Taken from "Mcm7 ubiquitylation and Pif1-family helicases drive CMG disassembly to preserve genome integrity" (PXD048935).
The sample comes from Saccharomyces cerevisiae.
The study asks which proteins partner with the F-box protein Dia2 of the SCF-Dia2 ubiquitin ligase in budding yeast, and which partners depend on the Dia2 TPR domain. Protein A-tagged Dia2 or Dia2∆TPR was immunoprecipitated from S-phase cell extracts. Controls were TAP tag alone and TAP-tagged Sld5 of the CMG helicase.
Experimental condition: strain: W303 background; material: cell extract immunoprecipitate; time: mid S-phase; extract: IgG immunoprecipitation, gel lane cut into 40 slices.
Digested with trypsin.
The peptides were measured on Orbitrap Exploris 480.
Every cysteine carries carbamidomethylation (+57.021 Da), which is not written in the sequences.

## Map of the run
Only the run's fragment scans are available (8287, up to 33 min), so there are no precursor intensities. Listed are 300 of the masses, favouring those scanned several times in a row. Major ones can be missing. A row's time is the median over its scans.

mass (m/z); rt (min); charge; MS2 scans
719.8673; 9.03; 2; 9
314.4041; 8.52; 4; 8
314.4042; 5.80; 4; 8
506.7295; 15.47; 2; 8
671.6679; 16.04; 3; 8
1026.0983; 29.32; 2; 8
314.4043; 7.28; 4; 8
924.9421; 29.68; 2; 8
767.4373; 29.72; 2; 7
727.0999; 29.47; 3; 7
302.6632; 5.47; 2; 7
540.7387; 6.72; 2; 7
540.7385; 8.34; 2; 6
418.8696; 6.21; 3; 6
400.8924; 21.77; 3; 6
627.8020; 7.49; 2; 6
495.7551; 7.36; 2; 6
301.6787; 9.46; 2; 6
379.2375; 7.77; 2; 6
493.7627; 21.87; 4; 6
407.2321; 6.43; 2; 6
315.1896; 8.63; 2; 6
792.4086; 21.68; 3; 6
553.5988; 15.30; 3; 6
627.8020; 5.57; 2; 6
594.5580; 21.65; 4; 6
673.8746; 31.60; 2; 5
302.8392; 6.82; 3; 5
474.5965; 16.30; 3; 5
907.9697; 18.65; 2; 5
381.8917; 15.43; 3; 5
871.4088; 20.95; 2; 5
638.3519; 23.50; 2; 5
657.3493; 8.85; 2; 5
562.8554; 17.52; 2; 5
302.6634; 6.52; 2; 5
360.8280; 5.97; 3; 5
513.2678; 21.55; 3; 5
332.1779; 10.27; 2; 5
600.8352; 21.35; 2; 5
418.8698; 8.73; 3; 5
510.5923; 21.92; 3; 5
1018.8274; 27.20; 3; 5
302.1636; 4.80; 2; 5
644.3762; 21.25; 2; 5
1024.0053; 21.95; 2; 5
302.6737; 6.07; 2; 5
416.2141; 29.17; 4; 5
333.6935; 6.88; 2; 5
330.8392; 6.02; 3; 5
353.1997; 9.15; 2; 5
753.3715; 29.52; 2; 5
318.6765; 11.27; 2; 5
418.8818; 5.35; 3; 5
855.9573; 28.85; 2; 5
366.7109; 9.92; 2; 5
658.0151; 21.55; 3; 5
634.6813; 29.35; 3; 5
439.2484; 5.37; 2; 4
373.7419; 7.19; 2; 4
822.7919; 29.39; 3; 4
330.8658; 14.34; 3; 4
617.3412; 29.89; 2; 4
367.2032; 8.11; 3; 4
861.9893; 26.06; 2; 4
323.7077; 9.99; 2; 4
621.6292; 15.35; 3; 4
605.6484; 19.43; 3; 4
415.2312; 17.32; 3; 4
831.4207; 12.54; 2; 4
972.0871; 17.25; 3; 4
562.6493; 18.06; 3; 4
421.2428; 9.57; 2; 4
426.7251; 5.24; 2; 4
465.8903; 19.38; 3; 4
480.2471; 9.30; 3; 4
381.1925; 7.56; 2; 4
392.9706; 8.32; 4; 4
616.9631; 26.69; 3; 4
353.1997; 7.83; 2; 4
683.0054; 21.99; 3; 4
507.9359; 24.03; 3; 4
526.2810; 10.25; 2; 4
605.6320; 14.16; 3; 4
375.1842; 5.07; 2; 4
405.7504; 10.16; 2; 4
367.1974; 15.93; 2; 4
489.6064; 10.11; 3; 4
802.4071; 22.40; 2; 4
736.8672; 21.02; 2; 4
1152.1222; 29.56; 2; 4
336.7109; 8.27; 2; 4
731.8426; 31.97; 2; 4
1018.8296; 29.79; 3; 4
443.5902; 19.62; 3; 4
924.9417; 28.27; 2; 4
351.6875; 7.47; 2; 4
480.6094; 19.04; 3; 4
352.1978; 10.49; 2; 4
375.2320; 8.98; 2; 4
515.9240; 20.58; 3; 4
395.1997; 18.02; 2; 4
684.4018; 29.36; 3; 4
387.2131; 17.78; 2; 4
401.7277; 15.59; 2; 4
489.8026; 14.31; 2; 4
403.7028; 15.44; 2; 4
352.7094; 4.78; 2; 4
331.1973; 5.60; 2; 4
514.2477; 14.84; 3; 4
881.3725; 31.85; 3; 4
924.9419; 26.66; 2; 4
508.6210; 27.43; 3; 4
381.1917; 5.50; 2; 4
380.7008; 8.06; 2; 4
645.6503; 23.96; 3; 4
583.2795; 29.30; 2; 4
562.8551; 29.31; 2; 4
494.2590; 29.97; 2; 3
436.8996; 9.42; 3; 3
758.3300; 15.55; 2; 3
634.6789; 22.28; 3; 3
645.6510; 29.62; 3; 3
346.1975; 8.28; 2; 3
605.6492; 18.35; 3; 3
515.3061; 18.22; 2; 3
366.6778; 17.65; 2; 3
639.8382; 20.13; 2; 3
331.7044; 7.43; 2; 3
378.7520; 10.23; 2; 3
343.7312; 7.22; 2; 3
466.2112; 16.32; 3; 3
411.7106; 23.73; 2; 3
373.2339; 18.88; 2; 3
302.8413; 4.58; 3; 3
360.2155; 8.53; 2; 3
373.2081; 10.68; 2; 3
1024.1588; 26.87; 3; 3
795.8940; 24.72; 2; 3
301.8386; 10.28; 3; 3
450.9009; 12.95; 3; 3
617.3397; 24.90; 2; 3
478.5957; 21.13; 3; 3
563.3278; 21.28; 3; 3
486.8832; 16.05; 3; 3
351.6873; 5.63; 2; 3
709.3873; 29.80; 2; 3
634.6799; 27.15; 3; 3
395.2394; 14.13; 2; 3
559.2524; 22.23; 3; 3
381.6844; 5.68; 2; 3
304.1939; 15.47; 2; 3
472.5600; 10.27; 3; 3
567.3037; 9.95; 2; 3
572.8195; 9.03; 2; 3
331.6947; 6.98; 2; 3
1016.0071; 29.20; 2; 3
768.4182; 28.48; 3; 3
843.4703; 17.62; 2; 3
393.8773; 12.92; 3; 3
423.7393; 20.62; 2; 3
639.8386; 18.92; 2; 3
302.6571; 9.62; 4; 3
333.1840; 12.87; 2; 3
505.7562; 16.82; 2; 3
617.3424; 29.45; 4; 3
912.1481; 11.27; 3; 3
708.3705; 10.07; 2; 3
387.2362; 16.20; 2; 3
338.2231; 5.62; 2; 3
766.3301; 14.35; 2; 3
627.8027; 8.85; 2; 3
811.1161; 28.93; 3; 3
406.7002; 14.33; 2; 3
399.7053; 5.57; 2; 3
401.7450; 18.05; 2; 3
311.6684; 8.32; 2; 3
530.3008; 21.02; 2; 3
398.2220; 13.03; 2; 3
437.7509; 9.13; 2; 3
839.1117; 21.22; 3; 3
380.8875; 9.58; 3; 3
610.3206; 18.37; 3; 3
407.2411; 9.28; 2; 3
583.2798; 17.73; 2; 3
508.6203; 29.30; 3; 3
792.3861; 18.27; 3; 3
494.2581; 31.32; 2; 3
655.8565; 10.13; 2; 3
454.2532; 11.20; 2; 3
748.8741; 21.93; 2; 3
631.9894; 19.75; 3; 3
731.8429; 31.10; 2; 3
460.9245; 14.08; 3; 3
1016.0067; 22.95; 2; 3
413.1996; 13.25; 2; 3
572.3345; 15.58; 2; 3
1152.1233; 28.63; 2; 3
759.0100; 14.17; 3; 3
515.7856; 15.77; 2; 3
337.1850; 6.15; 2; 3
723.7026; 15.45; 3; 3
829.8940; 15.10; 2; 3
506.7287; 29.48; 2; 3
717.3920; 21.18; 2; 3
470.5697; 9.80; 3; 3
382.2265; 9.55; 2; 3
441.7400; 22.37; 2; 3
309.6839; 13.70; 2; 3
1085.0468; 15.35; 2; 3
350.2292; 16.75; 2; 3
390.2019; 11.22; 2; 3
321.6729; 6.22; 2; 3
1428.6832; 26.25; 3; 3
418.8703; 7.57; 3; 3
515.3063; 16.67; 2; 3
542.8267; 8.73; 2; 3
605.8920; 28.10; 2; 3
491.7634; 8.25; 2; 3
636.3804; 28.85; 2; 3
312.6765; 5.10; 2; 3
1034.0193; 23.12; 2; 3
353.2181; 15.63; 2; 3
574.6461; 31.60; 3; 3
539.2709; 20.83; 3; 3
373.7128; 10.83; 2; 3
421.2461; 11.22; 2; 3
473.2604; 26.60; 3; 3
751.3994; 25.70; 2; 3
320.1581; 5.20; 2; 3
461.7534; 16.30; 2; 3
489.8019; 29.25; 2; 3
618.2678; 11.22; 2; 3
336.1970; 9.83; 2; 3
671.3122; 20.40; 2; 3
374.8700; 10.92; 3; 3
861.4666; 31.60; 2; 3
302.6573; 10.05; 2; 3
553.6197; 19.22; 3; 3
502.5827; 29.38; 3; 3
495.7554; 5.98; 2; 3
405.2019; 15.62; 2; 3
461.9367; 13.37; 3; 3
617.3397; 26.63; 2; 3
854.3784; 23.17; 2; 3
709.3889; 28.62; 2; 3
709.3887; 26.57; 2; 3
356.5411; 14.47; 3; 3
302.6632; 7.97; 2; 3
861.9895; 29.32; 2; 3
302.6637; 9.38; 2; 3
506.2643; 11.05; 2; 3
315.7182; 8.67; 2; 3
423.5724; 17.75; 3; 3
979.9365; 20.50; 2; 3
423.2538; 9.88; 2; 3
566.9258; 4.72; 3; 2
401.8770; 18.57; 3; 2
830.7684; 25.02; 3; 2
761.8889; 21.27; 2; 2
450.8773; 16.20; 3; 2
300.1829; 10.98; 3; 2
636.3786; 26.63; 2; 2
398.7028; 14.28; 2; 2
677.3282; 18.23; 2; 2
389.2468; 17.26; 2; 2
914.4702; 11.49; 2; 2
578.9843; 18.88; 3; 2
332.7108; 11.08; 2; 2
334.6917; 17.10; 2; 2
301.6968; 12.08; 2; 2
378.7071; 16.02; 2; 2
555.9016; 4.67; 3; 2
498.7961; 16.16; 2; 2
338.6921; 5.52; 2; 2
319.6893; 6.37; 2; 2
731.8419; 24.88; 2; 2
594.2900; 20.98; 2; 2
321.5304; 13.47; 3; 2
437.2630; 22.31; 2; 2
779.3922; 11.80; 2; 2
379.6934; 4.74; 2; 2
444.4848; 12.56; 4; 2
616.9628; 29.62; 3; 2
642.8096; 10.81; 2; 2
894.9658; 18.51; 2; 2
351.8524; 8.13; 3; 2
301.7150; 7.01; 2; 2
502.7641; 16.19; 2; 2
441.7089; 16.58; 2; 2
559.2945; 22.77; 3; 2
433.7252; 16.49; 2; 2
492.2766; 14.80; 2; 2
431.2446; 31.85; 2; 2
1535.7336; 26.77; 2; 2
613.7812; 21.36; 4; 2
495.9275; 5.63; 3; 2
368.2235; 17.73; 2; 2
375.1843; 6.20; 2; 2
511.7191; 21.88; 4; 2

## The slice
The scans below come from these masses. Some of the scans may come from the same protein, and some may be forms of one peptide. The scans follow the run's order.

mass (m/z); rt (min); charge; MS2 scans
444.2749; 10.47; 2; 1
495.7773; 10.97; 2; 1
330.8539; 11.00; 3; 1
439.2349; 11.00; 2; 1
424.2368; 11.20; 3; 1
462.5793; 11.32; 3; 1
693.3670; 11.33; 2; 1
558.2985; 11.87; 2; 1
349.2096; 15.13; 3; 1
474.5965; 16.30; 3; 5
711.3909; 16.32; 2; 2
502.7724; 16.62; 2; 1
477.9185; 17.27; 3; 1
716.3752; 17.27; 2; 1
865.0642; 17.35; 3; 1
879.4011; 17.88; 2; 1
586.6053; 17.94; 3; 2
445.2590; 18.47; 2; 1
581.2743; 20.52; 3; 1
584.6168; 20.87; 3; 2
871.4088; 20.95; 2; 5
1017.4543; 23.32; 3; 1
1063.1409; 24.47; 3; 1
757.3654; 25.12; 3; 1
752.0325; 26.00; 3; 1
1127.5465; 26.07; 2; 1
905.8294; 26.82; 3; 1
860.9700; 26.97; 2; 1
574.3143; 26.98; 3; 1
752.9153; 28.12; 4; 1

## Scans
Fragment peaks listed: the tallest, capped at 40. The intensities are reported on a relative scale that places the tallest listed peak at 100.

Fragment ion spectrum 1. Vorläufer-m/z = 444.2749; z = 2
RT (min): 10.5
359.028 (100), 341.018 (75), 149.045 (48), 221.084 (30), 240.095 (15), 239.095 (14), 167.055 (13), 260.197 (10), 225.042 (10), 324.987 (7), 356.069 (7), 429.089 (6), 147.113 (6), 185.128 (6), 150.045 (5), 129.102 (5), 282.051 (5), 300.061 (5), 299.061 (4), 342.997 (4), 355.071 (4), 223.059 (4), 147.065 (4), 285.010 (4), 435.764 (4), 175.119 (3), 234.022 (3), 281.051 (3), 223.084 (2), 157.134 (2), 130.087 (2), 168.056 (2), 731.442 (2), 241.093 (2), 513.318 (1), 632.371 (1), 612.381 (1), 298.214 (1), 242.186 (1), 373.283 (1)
Peak annotations:
ion	m/z
precursor-NH3++	435.764
y1	175.119
y7	731.442
b5	513.318
y6	632.371
b6	612.381
Sequences that fit:
1) RVTGVVTR 85%
2) something else 15%

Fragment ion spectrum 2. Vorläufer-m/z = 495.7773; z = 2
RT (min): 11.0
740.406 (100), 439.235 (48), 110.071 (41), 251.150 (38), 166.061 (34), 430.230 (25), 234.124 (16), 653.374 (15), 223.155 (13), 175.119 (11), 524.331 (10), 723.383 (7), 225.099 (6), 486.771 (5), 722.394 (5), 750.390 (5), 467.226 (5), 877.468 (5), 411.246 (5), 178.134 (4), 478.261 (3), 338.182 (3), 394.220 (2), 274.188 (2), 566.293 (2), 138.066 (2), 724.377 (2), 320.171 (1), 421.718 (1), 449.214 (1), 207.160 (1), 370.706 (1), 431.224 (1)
Peak annotations:
ion	m/z
y6	740.406
y7++	439.235
H immonium	110.071
b2	251.150
y7-H2O++	430.230
y5	653.374
a2	223.155
y1	175.119
y4	524.331
y6-NH3	723.383
internal HS	225.099
precursor-H2O++	486.771
y6-H2O	722.394
b4	467.226
y7	877.468
y3	411.246
b3	338.182
y3-NH3	394.220
y2	274.188
b3-H2O	320.171
b4-H2O	449.214
y6++	370.706
Sequences that fit:
1) IHSEIHVR 99%

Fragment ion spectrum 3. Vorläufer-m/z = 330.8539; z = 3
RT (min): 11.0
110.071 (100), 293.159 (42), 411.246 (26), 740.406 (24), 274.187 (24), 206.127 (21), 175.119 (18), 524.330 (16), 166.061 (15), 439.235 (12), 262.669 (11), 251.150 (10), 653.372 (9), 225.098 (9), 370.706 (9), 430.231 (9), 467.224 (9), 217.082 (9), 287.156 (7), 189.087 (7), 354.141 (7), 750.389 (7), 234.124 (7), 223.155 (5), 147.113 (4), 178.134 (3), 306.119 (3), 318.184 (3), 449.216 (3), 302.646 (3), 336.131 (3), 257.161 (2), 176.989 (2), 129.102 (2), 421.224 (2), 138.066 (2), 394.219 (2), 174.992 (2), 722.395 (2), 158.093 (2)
The same neutral mass as scan 2, in a different charge state and at about the same time. The peaks in common include scan 2's y1, y2, y3, y4, y5, y6, y6++ and y7++.
Peak annotations:
ion	m/z
H immonium	110.071
y7+++	293.159
y3	411.246
y6	740.406
y2	274.187
y3++	206.127
y1	175.119
y4	524.330
y7++	439.235
y4++	262.669
b2	251.150
y5	653.372
internal HS	225.098
y6++	370.706
y7-H2O++	430.231
b4	467.224
internal SE	217.082
internal SE-CO	189.087
internal HSE	354.141
a2	223.155
y5-H2O++	318.184
b4-H2O	449.216
internal HSE-H2O	336.131
y2-NH3	257.161
y3-NH3	394.219
y6-H2O	722.395
y1-NH3	158.093
Sequences that fit:
1) IHSEIHVR 99%

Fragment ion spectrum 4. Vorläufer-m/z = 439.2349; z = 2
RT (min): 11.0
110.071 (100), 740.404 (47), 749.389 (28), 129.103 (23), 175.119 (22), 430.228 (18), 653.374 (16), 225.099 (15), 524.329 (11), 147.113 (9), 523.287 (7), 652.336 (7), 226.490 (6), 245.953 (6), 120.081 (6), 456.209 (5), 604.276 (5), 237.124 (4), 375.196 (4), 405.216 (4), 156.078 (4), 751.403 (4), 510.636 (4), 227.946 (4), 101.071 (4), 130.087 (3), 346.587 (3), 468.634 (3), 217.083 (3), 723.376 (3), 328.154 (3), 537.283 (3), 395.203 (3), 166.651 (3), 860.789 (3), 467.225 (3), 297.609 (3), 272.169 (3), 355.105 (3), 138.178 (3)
Compared with scan 3, the neutral mass is about 113.08 Da lighter. The peaks in common include scan 3's y1, y4, y5 and y6.
Peak annotations:
ion	m/z
H immonium	110.071
y6	740.404
y1	175.119
precursor-H2O++	430.228
y5	653.374
b2	225.099
y4	524.329
b5	604.276
internal SE	217.083
y6-NH3	723.376
b4	467.225
Sequences that fit:
1) HSEIHVR 99%

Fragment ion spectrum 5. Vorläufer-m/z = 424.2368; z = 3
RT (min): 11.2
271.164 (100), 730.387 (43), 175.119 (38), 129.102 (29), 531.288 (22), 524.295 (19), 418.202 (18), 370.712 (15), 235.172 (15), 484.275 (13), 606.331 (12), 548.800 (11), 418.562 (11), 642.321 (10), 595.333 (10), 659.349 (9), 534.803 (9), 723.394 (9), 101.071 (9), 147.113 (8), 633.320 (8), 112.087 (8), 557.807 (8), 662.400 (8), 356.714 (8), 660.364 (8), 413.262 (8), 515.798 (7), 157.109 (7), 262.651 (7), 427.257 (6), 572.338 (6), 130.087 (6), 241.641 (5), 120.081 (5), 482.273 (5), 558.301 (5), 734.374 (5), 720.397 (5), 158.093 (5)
Peak annotations:
ion	m/z
b4++	271.164
y6	730.387
y1	175.119
y4	531.288
b4-NH3	524.295
y3	418.202
b6++	370.712
b8++	484.275
b9++	548.800
precursor-NH3+++	418.562
y5-NH3	642.321
b5-NH3	595.333
y5	659.349
b6-NH3	723.394
Q immonium	101.071
R-NH3 immonium	112.087
y9++	557.807
b2++	157.109
b4-NH3++	262.651
b7++	427.257
y1-NH3	158.093
Sequences that fit:
1) RRIDAQLNER 99%

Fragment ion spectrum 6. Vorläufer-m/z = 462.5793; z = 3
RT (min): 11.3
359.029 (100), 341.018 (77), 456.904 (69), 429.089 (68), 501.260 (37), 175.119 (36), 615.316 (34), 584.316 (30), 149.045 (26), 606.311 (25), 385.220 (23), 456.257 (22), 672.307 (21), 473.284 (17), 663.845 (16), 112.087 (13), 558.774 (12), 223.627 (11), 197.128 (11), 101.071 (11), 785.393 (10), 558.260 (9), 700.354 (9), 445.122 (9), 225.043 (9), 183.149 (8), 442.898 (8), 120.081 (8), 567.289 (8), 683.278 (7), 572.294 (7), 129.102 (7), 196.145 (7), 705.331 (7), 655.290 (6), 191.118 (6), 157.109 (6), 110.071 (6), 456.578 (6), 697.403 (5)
Peak annotations:
ion	m/z
precursor-NH3+++	456.904
y8++	501.260
y1	175.119
y10++	615.316
b5	584.316
b10++	606.311
b3	385.220
b4	456.257
y5-NH3	672.307
R-NH3 immonium	112.087
y9++	558.774
y3++	223.627
Q immonium	101.071
y6-NH3	785.393
y4-NH3	558.260
b5-NH3	567.289
y1-H2O	157.109
precursor-H2O+++	456.578
b6	697.403
Sequences that fit:
1) RIDAQLNERDR 99%

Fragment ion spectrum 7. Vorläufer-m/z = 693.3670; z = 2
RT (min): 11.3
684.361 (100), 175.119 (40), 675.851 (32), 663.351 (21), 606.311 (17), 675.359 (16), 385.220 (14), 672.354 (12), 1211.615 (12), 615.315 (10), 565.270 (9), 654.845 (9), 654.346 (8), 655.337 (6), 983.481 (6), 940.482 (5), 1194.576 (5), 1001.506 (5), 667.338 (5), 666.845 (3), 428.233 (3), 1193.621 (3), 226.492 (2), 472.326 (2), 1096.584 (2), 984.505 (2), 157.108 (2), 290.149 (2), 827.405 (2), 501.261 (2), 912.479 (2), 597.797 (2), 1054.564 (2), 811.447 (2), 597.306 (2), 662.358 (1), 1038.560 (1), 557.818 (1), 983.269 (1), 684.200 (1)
Same neutral mass as scan 6, in a different charge state and at about the same time. Recurring here: that scan's b3, b10++, y1, y8++ and y10++.
Peak annotations:
ion	m/z
precursor-H2O++	684.361
y1	175.119
b10++	606.311
b3	385.220
b10	1211.615
y10++	615.315
b8	940.482
b10-NH3	1194.576
y8	1001.506
y3-H2O	428.233
b10-H2O	1193.621
b9	1096.584
y1-H2O	157.108
y2	290.149
y8++	501.261
y7-H2O	912.479
b10-NH3++	597.797
b7	811.447
b10-H2O++	597.306
Sequences that fit:
1) RIDAQLNERDR 99%

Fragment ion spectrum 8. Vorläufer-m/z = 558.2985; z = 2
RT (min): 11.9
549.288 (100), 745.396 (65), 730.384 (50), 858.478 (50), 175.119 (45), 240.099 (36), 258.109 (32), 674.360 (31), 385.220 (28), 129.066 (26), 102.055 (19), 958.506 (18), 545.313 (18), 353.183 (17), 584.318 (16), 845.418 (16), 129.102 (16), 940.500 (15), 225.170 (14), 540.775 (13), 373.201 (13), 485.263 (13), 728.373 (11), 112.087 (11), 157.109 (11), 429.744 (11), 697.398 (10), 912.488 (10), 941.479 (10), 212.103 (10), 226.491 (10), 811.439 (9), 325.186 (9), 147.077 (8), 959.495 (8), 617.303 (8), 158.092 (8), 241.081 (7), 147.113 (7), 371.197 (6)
Peak annotations:
ion	m/z
precursor-NH3++	549.288
y6	730.384
y1	175.119
b3	385.220
E immonium	102.055
y8	958.506
b5	584.318
y7	845.418
b8	940.500
R-NH3 immonium	112.087
y1-H2O	157.109
b6	697.398
a8	912.488
y8-NH3	941.479
b7	811.439
y1-NH3	158.092
Sequences that fit:
1) RIDAQLNER via the M+1 peak 90%

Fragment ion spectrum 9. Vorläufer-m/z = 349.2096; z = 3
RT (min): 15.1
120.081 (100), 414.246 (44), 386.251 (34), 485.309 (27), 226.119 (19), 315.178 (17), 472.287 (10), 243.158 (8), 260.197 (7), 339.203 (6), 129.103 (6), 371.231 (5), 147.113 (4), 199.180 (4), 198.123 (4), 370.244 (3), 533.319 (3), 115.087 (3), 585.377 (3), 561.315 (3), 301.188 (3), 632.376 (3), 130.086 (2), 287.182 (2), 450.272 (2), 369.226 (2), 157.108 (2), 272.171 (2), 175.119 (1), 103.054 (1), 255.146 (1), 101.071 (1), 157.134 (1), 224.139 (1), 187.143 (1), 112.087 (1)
Peak annotations:
ion	m/z
F immonium	120.081
b4	414.246
a4	386.251
y4	485.309
internal PQ	226.119
b3	315.178
y4++	243.158
y2	260.197
internal PQL	339.203
y1-H2O	129.103
y3-NH3	371.231
y1	147.113
internal PQ-CO	198.123
y3-H2O	370.244
a5	533.319
b5	561.315
y5	632.376
y1-NH3	130.086
a3	287.182
Q immonium	101.071
R-NH3 immonium	112.087
Sequences that fit:
1) RTGVFPQLK 99%

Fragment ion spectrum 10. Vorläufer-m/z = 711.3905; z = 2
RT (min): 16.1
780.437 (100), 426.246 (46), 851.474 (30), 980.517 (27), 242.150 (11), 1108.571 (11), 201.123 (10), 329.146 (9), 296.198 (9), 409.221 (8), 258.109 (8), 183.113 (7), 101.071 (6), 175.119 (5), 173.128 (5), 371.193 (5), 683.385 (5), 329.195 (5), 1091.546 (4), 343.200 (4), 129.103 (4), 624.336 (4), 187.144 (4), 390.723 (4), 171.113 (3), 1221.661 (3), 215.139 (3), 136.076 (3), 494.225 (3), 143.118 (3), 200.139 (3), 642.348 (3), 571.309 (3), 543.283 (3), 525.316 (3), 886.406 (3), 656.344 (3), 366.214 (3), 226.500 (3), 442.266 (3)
Peak annotations:
ion	m/z
y8	780.437
y4	426.246
y9	851.474
y10	980.517
internal LQ	242.150
y11	1108.571
b2	201.123
internal QEA	329.146
b3-H2O	296.198
y4-NH3	409.221
internal QE	258.109
b2-H2O	183.113
Q immonium	101.071
y1	175.119
a2	173.128
internal LQE	371.193
y7	683.385
y3	329.195
y11-NH3	1091.546
internal TLQ	343.200
b6-H2O	624.336
internal TL-CO	187.144
y8++	390.723
y12	1221.661
internal TL	215.139
b6	642.348
b5	571.309
y5	525.316
b4	442.266
Sequences that fit:
1) VTLQEAPGTVPPGR 99%

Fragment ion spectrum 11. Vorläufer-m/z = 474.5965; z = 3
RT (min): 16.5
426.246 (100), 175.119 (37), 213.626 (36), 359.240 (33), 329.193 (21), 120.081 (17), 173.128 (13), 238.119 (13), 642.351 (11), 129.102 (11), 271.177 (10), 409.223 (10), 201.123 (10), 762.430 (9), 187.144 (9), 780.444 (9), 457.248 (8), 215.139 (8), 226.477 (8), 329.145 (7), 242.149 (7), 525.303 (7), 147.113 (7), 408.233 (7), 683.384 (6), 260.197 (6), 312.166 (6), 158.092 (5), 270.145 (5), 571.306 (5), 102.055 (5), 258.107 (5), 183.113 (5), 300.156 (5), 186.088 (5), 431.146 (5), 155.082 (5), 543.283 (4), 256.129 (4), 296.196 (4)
The same neutral mass as scan 10, in a different charge state and at about the same time. The peaks in common include scan 10's b2, b5, b6, y1, y3, y4, y7 and y8.
Peak annotations:
ion	m/z
y4	426.246
y1	175.119
y4++	213.626
y3	329.193
a2	173.128
internal PGT-H2O	238.119
b6	642.351
y4-NH3	409.223
b2	201.123
y8-H2O	762.430
internal TL-CO	187.144
y8	780.444
internal TL	215.139
internal QEA	329.145
internal LQ	242.149
y4-H2O	408.233
y7	683.384
y3-NH3	312.166
y1-NH3	158.092
b5	571.306
E immonium	102.055
internal QE	258.107
b2-H2O	183.113
internal PG	155.082
internal PGT	256.129
b3-H2O	296.196
Sequences that fit:
1) VTLQEAPGTVPPGR 99%

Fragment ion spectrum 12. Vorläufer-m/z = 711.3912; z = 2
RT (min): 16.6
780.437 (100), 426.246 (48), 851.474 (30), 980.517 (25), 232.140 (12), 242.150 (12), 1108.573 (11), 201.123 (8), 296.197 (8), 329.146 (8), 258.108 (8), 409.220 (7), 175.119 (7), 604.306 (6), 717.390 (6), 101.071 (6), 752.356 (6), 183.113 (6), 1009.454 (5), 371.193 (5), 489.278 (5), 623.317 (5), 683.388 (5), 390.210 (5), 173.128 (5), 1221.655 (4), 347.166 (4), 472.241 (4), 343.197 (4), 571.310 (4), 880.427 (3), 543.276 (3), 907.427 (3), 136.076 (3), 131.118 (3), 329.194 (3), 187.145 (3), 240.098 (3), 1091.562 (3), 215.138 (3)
Same neutral mass as scan 11, in a different charge state and at about the same time. The peaks in common include that scan's b2, b5, y1, y3, y4, y7 and y8.
Peak annotations:
ion	m/z
y8	780.437
y4	426.246
y9	851.474
y10	980.517
y2	232.140
internal LQ	242.150
y11	1108.573
b2	201.123
b3-H2O	296.197
internal QEA	329.146
internal QE	258.108
y4-NH3	409.220
y1	175.119
Q immonium	101.071
b2-H2O	183.113
internal LQE	371.193
y7	683.388
a2	173.128
y12	1221.655
internal TLQE	472.241
internal TLQ	343.197
b5	571.310
y3	329.194
internal TL-CO	187.145
internal QE-H2O	240.098
internal TL	215.138
Sequences that fit:
1) VTLQEAPGTVPPGR 99%

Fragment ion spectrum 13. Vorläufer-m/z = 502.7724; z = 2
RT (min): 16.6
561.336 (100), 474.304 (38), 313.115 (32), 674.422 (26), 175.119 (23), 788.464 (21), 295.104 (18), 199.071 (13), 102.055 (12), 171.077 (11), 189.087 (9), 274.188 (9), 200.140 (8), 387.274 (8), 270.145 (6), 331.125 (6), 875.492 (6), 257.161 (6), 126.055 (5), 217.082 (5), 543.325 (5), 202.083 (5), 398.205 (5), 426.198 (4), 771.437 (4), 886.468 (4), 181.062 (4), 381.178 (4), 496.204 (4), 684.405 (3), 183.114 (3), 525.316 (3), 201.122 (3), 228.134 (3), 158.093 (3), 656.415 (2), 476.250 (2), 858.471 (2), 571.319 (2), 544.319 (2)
Peak annotations:
ion	m/z
y5	561.336
y4	474.304
b3-H2O	313.115
y6	674.422
y1	175.119
y7	788.464
b2-H2O	199.071
a1	102.055
a2	189.087
y2	274.188
internal NL-CO	200.140
y3	387.274
b3	331.125
y8	875.492
y2-NH3	257.161
b2	217.082
y5-H2O	543.325
internal SN	202.083
b4-H2O	426.198
y7-NH3	771.437
internal LS-H2O	183.114
internal LS	201.122
internal NL	228.134
y1-NH3	158.093
y6-H2O	656.415
y8-NH3	858.471
Sequences that fit:
1) ESNLSSLVR 99%

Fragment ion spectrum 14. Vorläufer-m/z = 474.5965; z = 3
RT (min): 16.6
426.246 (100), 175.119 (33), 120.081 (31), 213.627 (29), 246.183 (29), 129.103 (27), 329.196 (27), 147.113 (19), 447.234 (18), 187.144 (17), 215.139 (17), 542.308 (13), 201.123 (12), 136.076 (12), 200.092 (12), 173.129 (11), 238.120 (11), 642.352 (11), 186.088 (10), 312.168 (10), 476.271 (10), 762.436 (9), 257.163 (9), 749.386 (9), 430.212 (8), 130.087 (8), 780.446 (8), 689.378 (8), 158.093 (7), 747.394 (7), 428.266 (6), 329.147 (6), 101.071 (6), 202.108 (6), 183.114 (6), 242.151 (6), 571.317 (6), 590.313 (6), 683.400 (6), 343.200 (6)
The same precursor as scan 11 and at about the same time. Recurring here: that scan's b5, b6, y1, y3, y4, y4++, y7 and y8.
Peak annotations:
ion	m/z
y4	426.246
y1	175.119
y4++	213.627
y3	329.196
internal TL-CO	187.144
internal TL	215.139
b2	201.123
a2	173.129
b6	642.352
y3-NH3	312.168
y8-H2O	762.436
y8	780.446
y1-NH3	158.093
internal QEA	329.147
Q immonium	101.071
b2-H2O	183.114
internal LQ	242.151
b5	571.317
y7	683.400
internal TLQ	343.200
Sequences that fit:
1) VTLQEAPGTVPPGR 90%

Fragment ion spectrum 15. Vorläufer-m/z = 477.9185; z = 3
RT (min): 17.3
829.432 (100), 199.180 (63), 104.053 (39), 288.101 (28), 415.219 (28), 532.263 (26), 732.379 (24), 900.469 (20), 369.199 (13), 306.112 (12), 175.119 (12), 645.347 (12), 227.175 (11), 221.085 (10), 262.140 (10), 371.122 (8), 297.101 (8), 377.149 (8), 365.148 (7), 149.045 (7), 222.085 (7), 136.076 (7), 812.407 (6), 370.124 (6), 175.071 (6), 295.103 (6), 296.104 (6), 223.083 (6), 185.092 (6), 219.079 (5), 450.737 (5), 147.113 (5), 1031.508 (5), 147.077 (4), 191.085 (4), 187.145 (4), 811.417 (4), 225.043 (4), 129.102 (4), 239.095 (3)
Peak annotations:
ion	m/z
y7	829.432
a2	199.180
M immonium	104.053
internal SSM-H2O	288.101
y7++	415.219
y4	532.263
y6	732.379
y3	369.199
internal SSM	306.112
y1	175.119
y5	645.347
b2	227.175
internal SSMA	377.149
Y immonium	136.076
y7-NH3	812.407
internal SS	175.071
internal PS	185.092
internal SM	219.079
y8++	450.737
y9	1031.508
internal SS-CO	147.077
internal SM-CO	191.085
y7-H2O	811.417
Sequences that fit:
1) IISSMAPSIYGHR 99%

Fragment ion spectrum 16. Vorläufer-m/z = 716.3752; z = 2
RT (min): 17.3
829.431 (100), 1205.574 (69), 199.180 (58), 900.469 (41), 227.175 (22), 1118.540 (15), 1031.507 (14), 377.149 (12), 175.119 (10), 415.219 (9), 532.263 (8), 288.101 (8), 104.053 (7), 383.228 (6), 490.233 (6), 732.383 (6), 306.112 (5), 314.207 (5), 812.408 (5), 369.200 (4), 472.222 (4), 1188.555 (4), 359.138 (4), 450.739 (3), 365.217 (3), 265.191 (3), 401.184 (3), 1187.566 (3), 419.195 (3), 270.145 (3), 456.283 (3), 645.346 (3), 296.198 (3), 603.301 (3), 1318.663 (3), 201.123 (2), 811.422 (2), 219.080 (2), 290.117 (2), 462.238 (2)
The same neutral mass as scan 15, at another charge and at about the same time. Shared peaks include that scan's y3, y4, y5, y6, y7, y7++, y8++ and y9.
Peak annotations:
ion	m/z
y7	829.431
y11	1205.574
a2	199.180
b2	227.175
y10	1118.540
y9	1031.507
internal SSMA	377.149
y1	175.119
y7++	415.219
y4	532.263
internal SSM-H2O	288.101
M immonium	104.053
b4-H2O	383.228
y6	732.383
internal SSM	306.112
b3	314.207
y7-NH3	812.408
y3	369.200
y11-NH3	1188.555
y8++	450.739
y11-H2O	1187.566
internal ISSM	419.195
y5	645.346
b3-H2O	296.198
y12	1318.663
internal IS	201.123
y7-H2O	811.422
internal SM	219.080
internal SMA	290.117
Sequences that fit:
1) IISSMAPSIYGHR 99%

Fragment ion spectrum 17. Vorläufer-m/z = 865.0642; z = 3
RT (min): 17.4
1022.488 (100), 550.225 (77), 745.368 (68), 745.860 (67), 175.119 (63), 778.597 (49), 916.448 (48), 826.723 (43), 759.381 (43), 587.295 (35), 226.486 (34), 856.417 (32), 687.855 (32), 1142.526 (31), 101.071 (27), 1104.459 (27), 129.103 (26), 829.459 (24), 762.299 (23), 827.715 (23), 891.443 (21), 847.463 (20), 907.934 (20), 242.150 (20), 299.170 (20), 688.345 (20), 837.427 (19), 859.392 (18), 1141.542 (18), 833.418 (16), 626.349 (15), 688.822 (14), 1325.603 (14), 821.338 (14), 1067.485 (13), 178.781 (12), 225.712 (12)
Peak annotations:
ion	m/z
y17++	1022.488
b4	550.225
y12++	745.368
y1	175.119
y15++	916.448
y20+++	826.723
y11++	687.855
Q immonium	101.071
b9	1104.459
b6	762.299
y15-NH3++	907.934
precursor-NH3+++	859.392
Sequences that fit:
1) DRYDPDQVDDREQQELSLSER 90%

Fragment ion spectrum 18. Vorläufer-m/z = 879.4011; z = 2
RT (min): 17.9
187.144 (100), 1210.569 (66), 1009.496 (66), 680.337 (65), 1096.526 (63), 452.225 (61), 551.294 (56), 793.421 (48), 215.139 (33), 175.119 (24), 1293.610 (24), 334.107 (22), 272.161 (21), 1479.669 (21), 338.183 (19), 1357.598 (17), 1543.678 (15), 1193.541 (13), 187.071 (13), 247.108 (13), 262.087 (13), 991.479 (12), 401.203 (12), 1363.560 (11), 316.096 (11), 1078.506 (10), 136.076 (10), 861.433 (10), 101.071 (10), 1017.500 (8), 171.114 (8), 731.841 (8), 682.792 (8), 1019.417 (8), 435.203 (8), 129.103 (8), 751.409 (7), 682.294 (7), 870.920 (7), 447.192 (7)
Peak annotations:
ion	m/z
a2	187.144
y10	1210.569
y8	1009.496
y5	680.337
y9	1096.526
y3	452.225
y4	551.294
y6	793.421
b2	215.139
y1	175.119
y11-CH4SO	1293.610
internal GEM[Oxidation]	334.107
b3	272.161
y13-CH4SO	1479.669
y2	338.183
y11	1357.598
y13	1543.678
y10-NH3	1193.541
internal GE	187.071
internal M[Oxidation]N	262.087
y8-H2O	991.479
b4	401.203
internal GEM[Oxidation]-H2O	316.096
Y immonium	136.076
internal LG	171.114
y3-NH3	435.203
internal LGEM[Oxidation]	447.192
Sequences that fit:
1) TLGEM[Oxidation]NSESLEVNYR 99%

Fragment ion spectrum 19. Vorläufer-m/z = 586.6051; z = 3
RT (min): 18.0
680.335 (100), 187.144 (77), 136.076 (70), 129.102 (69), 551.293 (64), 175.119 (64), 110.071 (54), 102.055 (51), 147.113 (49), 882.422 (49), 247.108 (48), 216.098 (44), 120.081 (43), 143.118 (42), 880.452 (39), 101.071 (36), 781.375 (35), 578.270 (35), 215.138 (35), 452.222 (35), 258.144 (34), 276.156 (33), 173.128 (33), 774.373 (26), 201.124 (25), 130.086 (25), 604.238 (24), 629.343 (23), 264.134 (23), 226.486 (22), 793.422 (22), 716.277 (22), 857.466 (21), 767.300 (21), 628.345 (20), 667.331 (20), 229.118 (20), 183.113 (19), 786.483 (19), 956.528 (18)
Same neutral mass as scan 18, in a different charge state and at about the same time. The peaks in common include that scan's b2, y1, y3, y4, y5 and y6.
Peak annotations:
ion	m/z
y5	680.335
a2	187.144
Y immonium	136.076
y4	551.293
y1	175.119
E immonium	102.055
y7	880.452
b2	215.138
y3	452.222
y6	793.422
Sequences that fit:
1) TLGEM[Oxidation]NSESLEVNYR 99%

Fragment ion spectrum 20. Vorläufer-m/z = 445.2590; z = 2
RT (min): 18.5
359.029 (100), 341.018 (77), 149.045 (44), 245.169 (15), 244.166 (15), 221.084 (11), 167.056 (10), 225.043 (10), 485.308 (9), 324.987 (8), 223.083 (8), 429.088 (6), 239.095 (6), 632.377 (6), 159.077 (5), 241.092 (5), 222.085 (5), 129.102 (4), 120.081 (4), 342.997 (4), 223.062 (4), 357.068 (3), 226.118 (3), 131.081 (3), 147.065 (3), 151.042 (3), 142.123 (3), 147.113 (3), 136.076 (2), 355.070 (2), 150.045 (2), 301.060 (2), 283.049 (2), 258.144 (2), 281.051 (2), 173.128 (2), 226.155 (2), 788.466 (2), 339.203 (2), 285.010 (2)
Against scan 9, this peptide measures about 156.10 Da lighter. Recurring here: scan 9's y1, y4 and y5. Moved by the same mass: scan 9's b3 to 159.077 (b2 here), b4 to 258.144 (b3 here).
Peak annotations:
ion	m/z
y4	485.308
y5	632.377
b2	159.077
y1-H2O	129.102
F immonium	120.081
a2	131.081
y1	147.113
b3	258.144
y7	788.466
Sequences that fit:
1) TGVFPQLK 90%

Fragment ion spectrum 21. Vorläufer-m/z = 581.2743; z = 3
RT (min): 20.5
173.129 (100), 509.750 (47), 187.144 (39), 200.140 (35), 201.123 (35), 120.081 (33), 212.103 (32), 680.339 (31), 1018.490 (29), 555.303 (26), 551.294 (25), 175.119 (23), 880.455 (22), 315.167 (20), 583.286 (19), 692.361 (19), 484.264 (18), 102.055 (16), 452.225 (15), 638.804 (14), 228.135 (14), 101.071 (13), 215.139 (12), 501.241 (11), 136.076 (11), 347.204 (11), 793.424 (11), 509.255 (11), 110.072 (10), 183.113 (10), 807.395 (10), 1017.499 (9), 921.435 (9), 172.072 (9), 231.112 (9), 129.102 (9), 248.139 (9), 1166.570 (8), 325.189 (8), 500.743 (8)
Against scan 18, the neutral mass is about 15.99 Da lighter. Recurring here: scan 18's b2, y1, y3, y4, y5 and y6.
Peak annotations:
ion	m/z
a2	187.144
y5	680.339
y4	551.294
y1	175.119
y7	880.455
E immonium	102.055
y3	452.225
b2	215.139
Y immonium	136.076
y6	793.424
Sequences that fit:
1) TLGEMNSESLEVNYR 99%

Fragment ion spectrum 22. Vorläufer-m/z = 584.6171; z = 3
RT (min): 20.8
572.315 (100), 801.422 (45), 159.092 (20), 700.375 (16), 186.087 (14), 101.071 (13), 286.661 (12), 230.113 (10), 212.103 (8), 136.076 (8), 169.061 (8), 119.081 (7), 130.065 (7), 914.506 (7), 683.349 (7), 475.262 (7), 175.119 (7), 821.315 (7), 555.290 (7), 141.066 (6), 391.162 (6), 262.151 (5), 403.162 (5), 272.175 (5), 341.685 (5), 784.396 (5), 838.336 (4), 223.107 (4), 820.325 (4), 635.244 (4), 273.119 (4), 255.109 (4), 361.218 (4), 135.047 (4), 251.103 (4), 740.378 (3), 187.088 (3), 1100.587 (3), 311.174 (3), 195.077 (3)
Peak annotations:
ion	m/z
y5	572.315
y7	801.422
W immonium	159.092
y6	700.375
b2	186.087
Q immonium	101.071
y5++	286.661
internal TQ	230.113
internal PN	212.103
Y immonium	136.076
b2-NH3	169.061
y8	914.506
y6-NH3	683.349
y4	475.262
y1	175.119
b7-NH3	821.315
y5-NH3	555.290
y2	262.151
internal SEW	403.162
y6-H2O++	341.685
y7-NH3	784.396
b7	838.336
internal SY-CO	223.107
b7-H2O	820.325
b3	273.119
b3-H2O	255.109
y3	361.218
internal SY	251.103
y9	1100.587
internal PNV	311.174
Sequences that fit:
1) ANSYSEWITQPNVSR 99%

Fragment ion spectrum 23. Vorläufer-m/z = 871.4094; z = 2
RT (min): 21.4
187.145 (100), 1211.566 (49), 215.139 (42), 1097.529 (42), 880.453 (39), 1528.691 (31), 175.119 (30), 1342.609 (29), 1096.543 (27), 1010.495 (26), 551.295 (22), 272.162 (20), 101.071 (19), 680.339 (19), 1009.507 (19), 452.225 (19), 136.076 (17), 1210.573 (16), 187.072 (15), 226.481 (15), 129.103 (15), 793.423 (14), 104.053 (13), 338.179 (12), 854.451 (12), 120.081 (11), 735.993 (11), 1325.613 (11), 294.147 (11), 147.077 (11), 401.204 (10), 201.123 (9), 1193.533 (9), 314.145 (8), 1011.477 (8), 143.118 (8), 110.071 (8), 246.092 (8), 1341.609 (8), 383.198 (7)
The same neutral mass as scan 21, at another charge. Shared peaks include scan 21's b2, y1, y3, y4, y5, y6 and y7.
Peak annotations:
ion	m/z
a2	187.145
b2	215.139
y7	880.453
y1	175.119
y4	551.295
b3	272.162
y5	680.339
y8	1009.507
y3	452.225
Y immonium	136.076
y10	1210.573
internal GE	187.072
y6	793.423
M immonium	104.053
y2	338.179
b4	401.204
internal SL	201.123
internal MN	246.092
y11	1341.609
b4-H2O	383.198
Sequences that fit:
1) TLGEMNSESLEVNYR 99%

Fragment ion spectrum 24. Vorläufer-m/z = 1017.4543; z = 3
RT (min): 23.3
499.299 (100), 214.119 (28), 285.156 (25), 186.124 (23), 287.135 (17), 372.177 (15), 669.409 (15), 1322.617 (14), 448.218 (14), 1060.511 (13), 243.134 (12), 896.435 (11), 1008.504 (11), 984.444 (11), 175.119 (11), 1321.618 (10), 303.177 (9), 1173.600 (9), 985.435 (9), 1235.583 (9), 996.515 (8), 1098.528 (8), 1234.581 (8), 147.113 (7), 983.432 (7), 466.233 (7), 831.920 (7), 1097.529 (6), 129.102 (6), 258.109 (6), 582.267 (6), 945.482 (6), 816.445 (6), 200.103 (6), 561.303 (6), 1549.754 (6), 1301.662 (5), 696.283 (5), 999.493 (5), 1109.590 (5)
Peak annotations:
ion	m/z
y4	499.299
b2	214.119
b3	285.156
a2	186.124
y6	669.409
b4	448.218
y9	1060.511
y1	175.119
y2	303.177
y10	1173.600
y9-CH4SO	996.515
internal EQ	258.109
y8	945.482
y7	816.445
internal AQ	200.103
b5	561.303
y11	1301.662
y10-CH4SO	1109.590
Sequences that fit:
1) NVAYIDDEDEEQEGAAQLDEM[Oxidation]GLPVQR 99%

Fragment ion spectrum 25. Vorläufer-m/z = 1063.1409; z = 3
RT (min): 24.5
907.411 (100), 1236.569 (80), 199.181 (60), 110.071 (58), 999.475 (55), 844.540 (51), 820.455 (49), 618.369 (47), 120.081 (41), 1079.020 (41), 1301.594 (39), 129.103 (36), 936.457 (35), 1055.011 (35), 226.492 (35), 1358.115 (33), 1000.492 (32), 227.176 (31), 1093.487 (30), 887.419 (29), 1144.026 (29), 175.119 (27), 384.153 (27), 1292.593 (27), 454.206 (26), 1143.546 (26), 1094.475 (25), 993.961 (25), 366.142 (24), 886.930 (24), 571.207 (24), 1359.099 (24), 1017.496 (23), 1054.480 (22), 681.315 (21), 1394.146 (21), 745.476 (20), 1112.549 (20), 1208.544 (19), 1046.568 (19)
Peak annotations:
ion	m/z
y20++	1236.569
F immonium	120.081
y17++	1079.020
y1-H2O	129.103
y14++	936.457
y22++	1358.115
b4-H2O	384.153
y21-NH3++	1292.593
y18++	1143.546
y15++	993.961
y13++	886.930
Sequences that fit:
1) EGNTANEGEEGLDVFSWTEEEEREFRK 90%

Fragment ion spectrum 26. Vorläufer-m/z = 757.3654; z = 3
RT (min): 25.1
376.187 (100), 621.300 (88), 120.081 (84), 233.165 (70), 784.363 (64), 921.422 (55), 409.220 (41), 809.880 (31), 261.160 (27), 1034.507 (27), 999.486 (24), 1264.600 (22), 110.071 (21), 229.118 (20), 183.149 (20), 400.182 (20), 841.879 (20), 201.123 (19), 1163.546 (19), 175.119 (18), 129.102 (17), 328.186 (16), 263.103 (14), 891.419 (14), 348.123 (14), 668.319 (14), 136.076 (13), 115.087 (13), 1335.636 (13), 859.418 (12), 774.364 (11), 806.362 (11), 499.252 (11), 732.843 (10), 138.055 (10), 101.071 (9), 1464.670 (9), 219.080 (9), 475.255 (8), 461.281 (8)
Peak annotations:
ion	m/z
b3	376.187
y5	621.300
F immonium	120.081
a2	233.165
y6	784.363
y7	921.422
y3	409.220
y14-CH4SO++	809.880
b2	261.160
y8	1034.507
y10	1264.600
H immonium	110.071
internal DL	229.118
y14++	841.879
internal DL-CO	201.123
y9	1163.546
y1	175.119
internal DLV	328.186
internal FD	263.103
y15++	891.419
internal AM[Oxidation]E	348.123
y11++	668.319
Y immonium	136.076
y11	1335.636
y15-CH4SO++	859.418
y13-CH4SO++	774.364
y13++	806.362
y12++	732.843
y12	1464.670
internal AM[Oxidation]	219.080
internal FDLV	475.255
Sequences that fit:
1) IFDLVAM[Oxidation]EATELHYPDYAR 99%

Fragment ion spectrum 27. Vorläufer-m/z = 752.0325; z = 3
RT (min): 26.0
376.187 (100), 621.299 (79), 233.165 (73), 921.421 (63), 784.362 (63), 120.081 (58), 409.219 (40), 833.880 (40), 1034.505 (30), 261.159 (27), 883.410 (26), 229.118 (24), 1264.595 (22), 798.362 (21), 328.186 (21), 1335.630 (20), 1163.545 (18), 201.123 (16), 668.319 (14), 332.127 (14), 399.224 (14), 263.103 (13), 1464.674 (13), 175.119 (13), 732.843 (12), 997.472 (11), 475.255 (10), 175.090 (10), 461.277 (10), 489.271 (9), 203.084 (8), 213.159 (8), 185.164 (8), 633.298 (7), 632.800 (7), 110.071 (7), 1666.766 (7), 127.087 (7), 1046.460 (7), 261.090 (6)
Against scan 26, this peptide measures about 16.00 Da lighter. Recurring here: scan 26's y7, y8, y9, y10, y11, y11++, y12 and y12++. Moved by the same mass, divided by the ion's charge: that scan's y13++ to 798.362, y14++ to 833.880, y15++ to 883.410.
Peak annotations:
ion	m/z
b3	376.187
y5	621.299
a2	233.165
y7	921.421
y6	784.362
F immonium	120.081
y3	409.219
y14++	833.880
y8	1034.505
b2	261.159
y15++	883.410
internal DL	229.118
y10	1264.595
y13++	798.362
internal DLV	328.186
y11	1335.630
y9	1163.545
internal DL-CO	201.123
y11++	668.319
internal AME	332.127
internal DLVA	399.224
internal FD	263.103
y12	1464.674
y1	175.119
y12++	732.843
y17++	997.472
internal FDLV	475.255
internal AM-CO	175.090
a4	461.277
b4	489.271
internal AM	203.084
internal LV	213.159
internal LV-CO	185.164
y10++ isotope	633.298
y10++	632.800
H immonium	110.071
y14	1666.766
internal ME	261.090
Sequences that fit:
1) IFDLVAMEATELHYPDYAR 99%

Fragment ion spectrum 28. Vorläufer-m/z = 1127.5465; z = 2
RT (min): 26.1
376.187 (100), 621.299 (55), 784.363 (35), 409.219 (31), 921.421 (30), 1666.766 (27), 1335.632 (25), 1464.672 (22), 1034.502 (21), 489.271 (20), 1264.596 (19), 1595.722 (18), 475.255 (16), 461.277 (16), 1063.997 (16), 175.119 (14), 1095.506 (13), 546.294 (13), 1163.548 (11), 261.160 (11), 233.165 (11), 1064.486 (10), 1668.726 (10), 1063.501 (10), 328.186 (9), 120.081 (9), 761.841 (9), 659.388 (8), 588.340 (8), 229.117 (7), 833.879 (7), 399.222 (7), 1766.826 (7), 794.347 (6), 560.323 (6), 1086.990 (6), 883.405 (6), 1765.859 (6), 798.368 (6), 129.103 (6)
The same neutral mass as scan 27, at another charge and at about the same time. Recurring here: scan 27's y8, y9, y10, y11, y12, y13++, y14 and y14++.
Peak annotations:
ion	m/z
b3	376.187
y5	621.299
y6	784.363
y3	409.219
y7	921.421
y14	1666.766
y11	1335.632
y12	1464.672
y8	1034.502
b4	489.271
y10	1264.596
y13	1595.722
internal FDLV	475.255
a4	461.277
y1	175.119
y9	1163.548
b2	261.160
a2	233.165
internal DLV	328.186
F immonium	120.081
b5	588.340
internal DL	229.117
y14++	833.879
internal DLVA	399.222
y13++	798.368
Sequences that fit:
1) IFDLVAMEATELHYPDYAR 99%

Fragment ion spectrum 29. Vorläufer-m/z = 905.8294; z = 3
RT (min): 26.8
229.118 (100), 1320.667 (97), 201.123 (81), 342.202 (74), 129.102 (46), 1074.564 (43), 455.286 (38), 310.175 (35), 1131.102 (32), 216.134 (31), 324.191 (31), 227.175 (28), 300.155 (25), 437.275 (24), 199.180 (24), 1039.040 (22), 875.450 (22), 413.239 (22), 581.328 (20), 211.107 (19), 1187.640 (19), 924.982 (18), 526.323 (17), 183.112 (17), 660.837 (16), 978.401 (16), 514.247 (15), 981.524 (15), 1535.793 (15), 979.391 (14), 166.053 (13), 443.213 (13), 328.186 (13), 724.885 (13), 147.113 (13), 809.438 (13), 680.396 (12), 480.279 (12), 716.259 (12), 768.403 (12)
Peak annotations:
ion	m/z
b2	229.118
y12	1320.667
a2	201.123
b3	342.202
y1-H2O	129.102
y20++	1074.564
b4	455.286
y2	310.175
y21++	1131.102
internal SK	216.134
b3-H2O	324.191
internal IL	227.175
internal LAD	300.155
b4-H2O	437.275
internal IL-CO	199.180
y19++	1039.040
y16++	875.450
internal LLAD	413.239
y5	581.328
b2-H2O	211.107
y22++	1187.640
y17++	924.982
y12++	660.837
y18++	981.524
y14	1535.793
internal DLVD	443.213
internal DLV	328.186
y13++	724.885
y1	147.113
y7	809.438
y6	680.396
y4	480.279
y14++	768.403
Sequences that fit:
1) EVILLADLVDVSKPGEEVEVTGIYK 99%

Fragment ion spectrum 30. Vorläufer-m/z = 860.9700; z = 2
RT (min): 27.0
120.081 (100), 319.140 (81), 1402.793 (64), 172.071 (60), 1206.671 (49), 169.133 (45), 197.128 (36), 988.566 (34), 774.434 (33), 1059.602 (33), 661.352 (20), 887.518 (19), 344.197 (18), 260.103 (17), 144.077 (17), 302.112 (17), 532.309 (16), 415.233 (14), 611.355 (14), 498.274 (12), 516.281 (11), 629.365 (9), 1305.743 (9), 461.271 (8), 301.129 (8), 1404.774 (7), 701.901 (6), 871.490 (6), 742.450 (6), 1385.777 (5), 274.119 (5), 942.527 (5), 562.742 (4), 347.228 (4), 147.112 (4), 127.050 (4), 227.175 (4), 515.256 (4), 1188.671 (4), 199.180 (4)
Peak annotations:
ion	m/z
F immonium	120.081
b3	319.140
y13	1402.793
b2	172.071
y11	1206.671
internal PV-CO	169.133
internal PV	197.128
y9	988.566
y7	774.434
y10	1059.602
y6	661.352
y8	887.518
internal FPV	344.197
a2	144.077
b3-NH3	302.112
y5	532.309
internal PVFA	415.233
internal PVFAT	516.281
internal PVFATI	629.365
y12	1305.743
y4	461.271
b3-H2O	301.129
y13++	701.901
y13-NH3	1385.777
y3	347.228
y1	147.112
internal II	227.175
b5	515.256
y11-H2O	1188.671
internal II-CO	199.180
Sequences that fit:
1) NGFPVFATIIEANSIK 99%

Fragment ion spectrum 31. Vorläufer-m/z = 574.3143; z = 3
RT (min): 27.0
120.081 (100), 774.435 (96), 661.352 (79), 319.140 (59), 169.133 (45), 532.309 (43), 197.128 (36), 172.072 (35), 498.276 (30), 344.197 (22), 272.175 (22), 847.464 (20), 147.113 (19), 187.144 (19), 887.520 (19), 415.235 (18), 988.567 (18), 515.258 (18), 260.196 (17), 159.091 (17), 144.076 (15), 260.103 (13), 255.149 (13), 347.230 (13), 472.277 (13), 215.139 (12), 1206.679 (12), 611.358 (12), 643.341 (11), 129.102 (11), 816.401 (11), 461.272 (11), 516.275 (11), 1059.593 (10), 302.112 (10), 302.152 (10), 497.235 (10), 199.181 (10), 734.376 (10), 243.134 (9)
Same neutral mass as scan 30, at another charge and at about the same time. The peaks in common include that scan's y3, y4, y5, y6, y7, y8, y9 and y11.
Peak annotations:
ion	m/z
F immonium	120.081
y7	774.435
y6	661.352
b3	319.140
internal PV-CO	169.133
y5	532.309
internal PV	197.128
b2	172.072
internal FPV	344.197
y1	147.113
internal TI-CO	187.144
y8	887.520
internal PVFA	415.235
y9	988.567
b5	515.258
y2	260.196
a2	144.076
y3	347.230
internal TI	215.139
y11	1206.679
y6-H2O	643.341
y1-H2O	129.102
b8-H2O	816.401
y4	461.272
b3-NH3	302.112
internal GFP	302.152
internal IE	243.134
Sequences that fit:
1) NGFPVFATIIEANSIK 99%

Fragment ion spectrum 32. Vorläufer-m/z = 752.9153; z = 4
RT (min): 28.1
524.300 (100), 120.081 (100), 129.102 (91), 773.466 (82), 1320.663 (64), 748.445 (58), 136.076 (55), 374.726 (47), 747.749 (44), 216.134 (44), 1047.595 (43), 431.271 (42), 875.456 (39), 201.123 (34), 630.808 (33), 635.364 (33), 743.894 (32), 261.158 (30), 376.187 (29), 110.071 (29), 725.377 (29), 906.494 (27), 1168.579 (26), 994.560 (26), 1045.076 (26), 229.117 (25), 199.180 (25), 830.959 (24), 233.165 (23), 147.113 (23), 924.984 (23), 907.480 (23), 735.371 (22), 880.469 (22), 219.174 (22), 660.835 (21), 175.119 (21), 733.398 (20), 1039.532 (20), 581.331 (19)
Compared with scan 29, this peptide measures about 293.17 Da heavier. The peaks in common include scan 29's y1, y5, y12, y12++, y16++ and y17++. Shifted by that mass: that scan's b3 to 635.364 (b5 here), b4 to 748.445 (b6 here).
Peak annotations:
ion	m/z
b9++	524.300
y1-H2O	129.102
y12	1320.663
b6	748.445
Y immonium	136.076
b6++	374.726
b9	1047.595
b7++	431.271
y16++	875.456
b5	635.364
H immonium	110.071
y1	147.113
y17++	924.984
y12++	660.835
y5	581.331
Sequences that fit:
1) HREVILLADLVDVSKPGEEVEVTGIYK 90%

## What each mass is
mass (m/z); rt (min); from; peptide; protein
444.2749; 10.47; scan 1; RVTGVVTR; MCM2
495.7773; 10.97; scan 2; IHSEIHVR; MCM2
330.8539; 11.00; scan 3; IHSEIHVR; MCM2
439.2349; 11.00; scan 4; HSEIHVR; MCM2
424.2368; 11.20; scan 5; RRIDAQLNER; MCM2
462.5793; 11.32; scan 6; RIDAQLNERDR; MCM2
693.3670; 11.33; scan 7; RIDAQLNERDR; MCM2
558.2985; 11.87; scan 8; RIDAQLNER via the M+1 peak; MCM2
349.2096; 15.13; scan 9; RTGVFPQLK; MCM2
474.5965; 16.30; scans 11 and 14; VTLQEAPGTVPPGR; MCM2
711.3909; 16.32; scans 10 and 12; VTLQEAPGTVPPGR; MCM2
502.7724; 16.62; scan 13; ESNLSSLVR; MCM2
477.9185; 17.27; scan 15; IISSMAPSIYGHR; MCM2
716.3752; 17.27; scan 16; IISSMAPSIYGHR; MCM2
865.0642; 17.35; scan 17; DRYDPDQVDDREQQELSLSER; MCM2
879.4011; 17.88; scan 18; TLGEM[Oxidation]NSESLEVNYR; MCM2
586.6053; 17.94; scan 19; TLGEM[Oxidation]NSESLEVNYR; MCM2
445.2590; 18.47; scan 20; TGVFPQLK; MCM2
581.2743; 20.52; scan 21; TLGEMNSESLEVNYR; MCM2
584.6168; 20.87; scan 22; ANSYSEWITQPNVSR; MCM2
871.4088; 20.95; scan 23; TLGEMNSESLEVNYR; MCM2
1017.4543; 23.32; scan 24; NVAYIDDEDEEQEGAAQLDEM[Oxidation]GLPVQR; MCM2
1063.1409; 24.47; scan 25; EGNTANEGEEGLDVFSWTEEEEREFRK; MCM2
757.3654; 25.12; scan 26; IFDLVAM[Oxidation]EATELHYPDYAR; MCM2
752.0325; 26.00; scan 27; IFDLVAMEATELHYPDYAR; MCM2
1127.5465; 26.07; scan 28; IFDLVAMEATELHYPDYAR; MCM2
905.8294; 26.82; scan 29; EVILLADLVDVSKPGEEVEVTGIYK; MCM2
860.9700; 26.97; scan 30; NGFPVFATIIEANSIK; MCM2
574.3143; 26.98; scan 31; NGFPVFATIIEANSIK; MCM2
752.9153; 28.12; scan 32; HREVILLADLVDVSKPGEEVEVTGIYK; MCM2

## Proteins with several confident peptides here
- Scans 1, 2, 3, 4, 5, 6, 7, 8, 9, 10, 11, 12, 13, 14, 15, 16, 17, 18, 19, 20, 21, 22, 23, 24, 25, 26, 27, 28, 29, 30, 31 and 32: 20 peptides of DNA replication licensing factor MCM2 (MCM2, P29469). These scans cover residues 89-121, 125-151, 191-205, 233-247, 270-296, 311-335, 388-401, 405-431, 442-457, 460-486 and 497-509 of its 868 residues.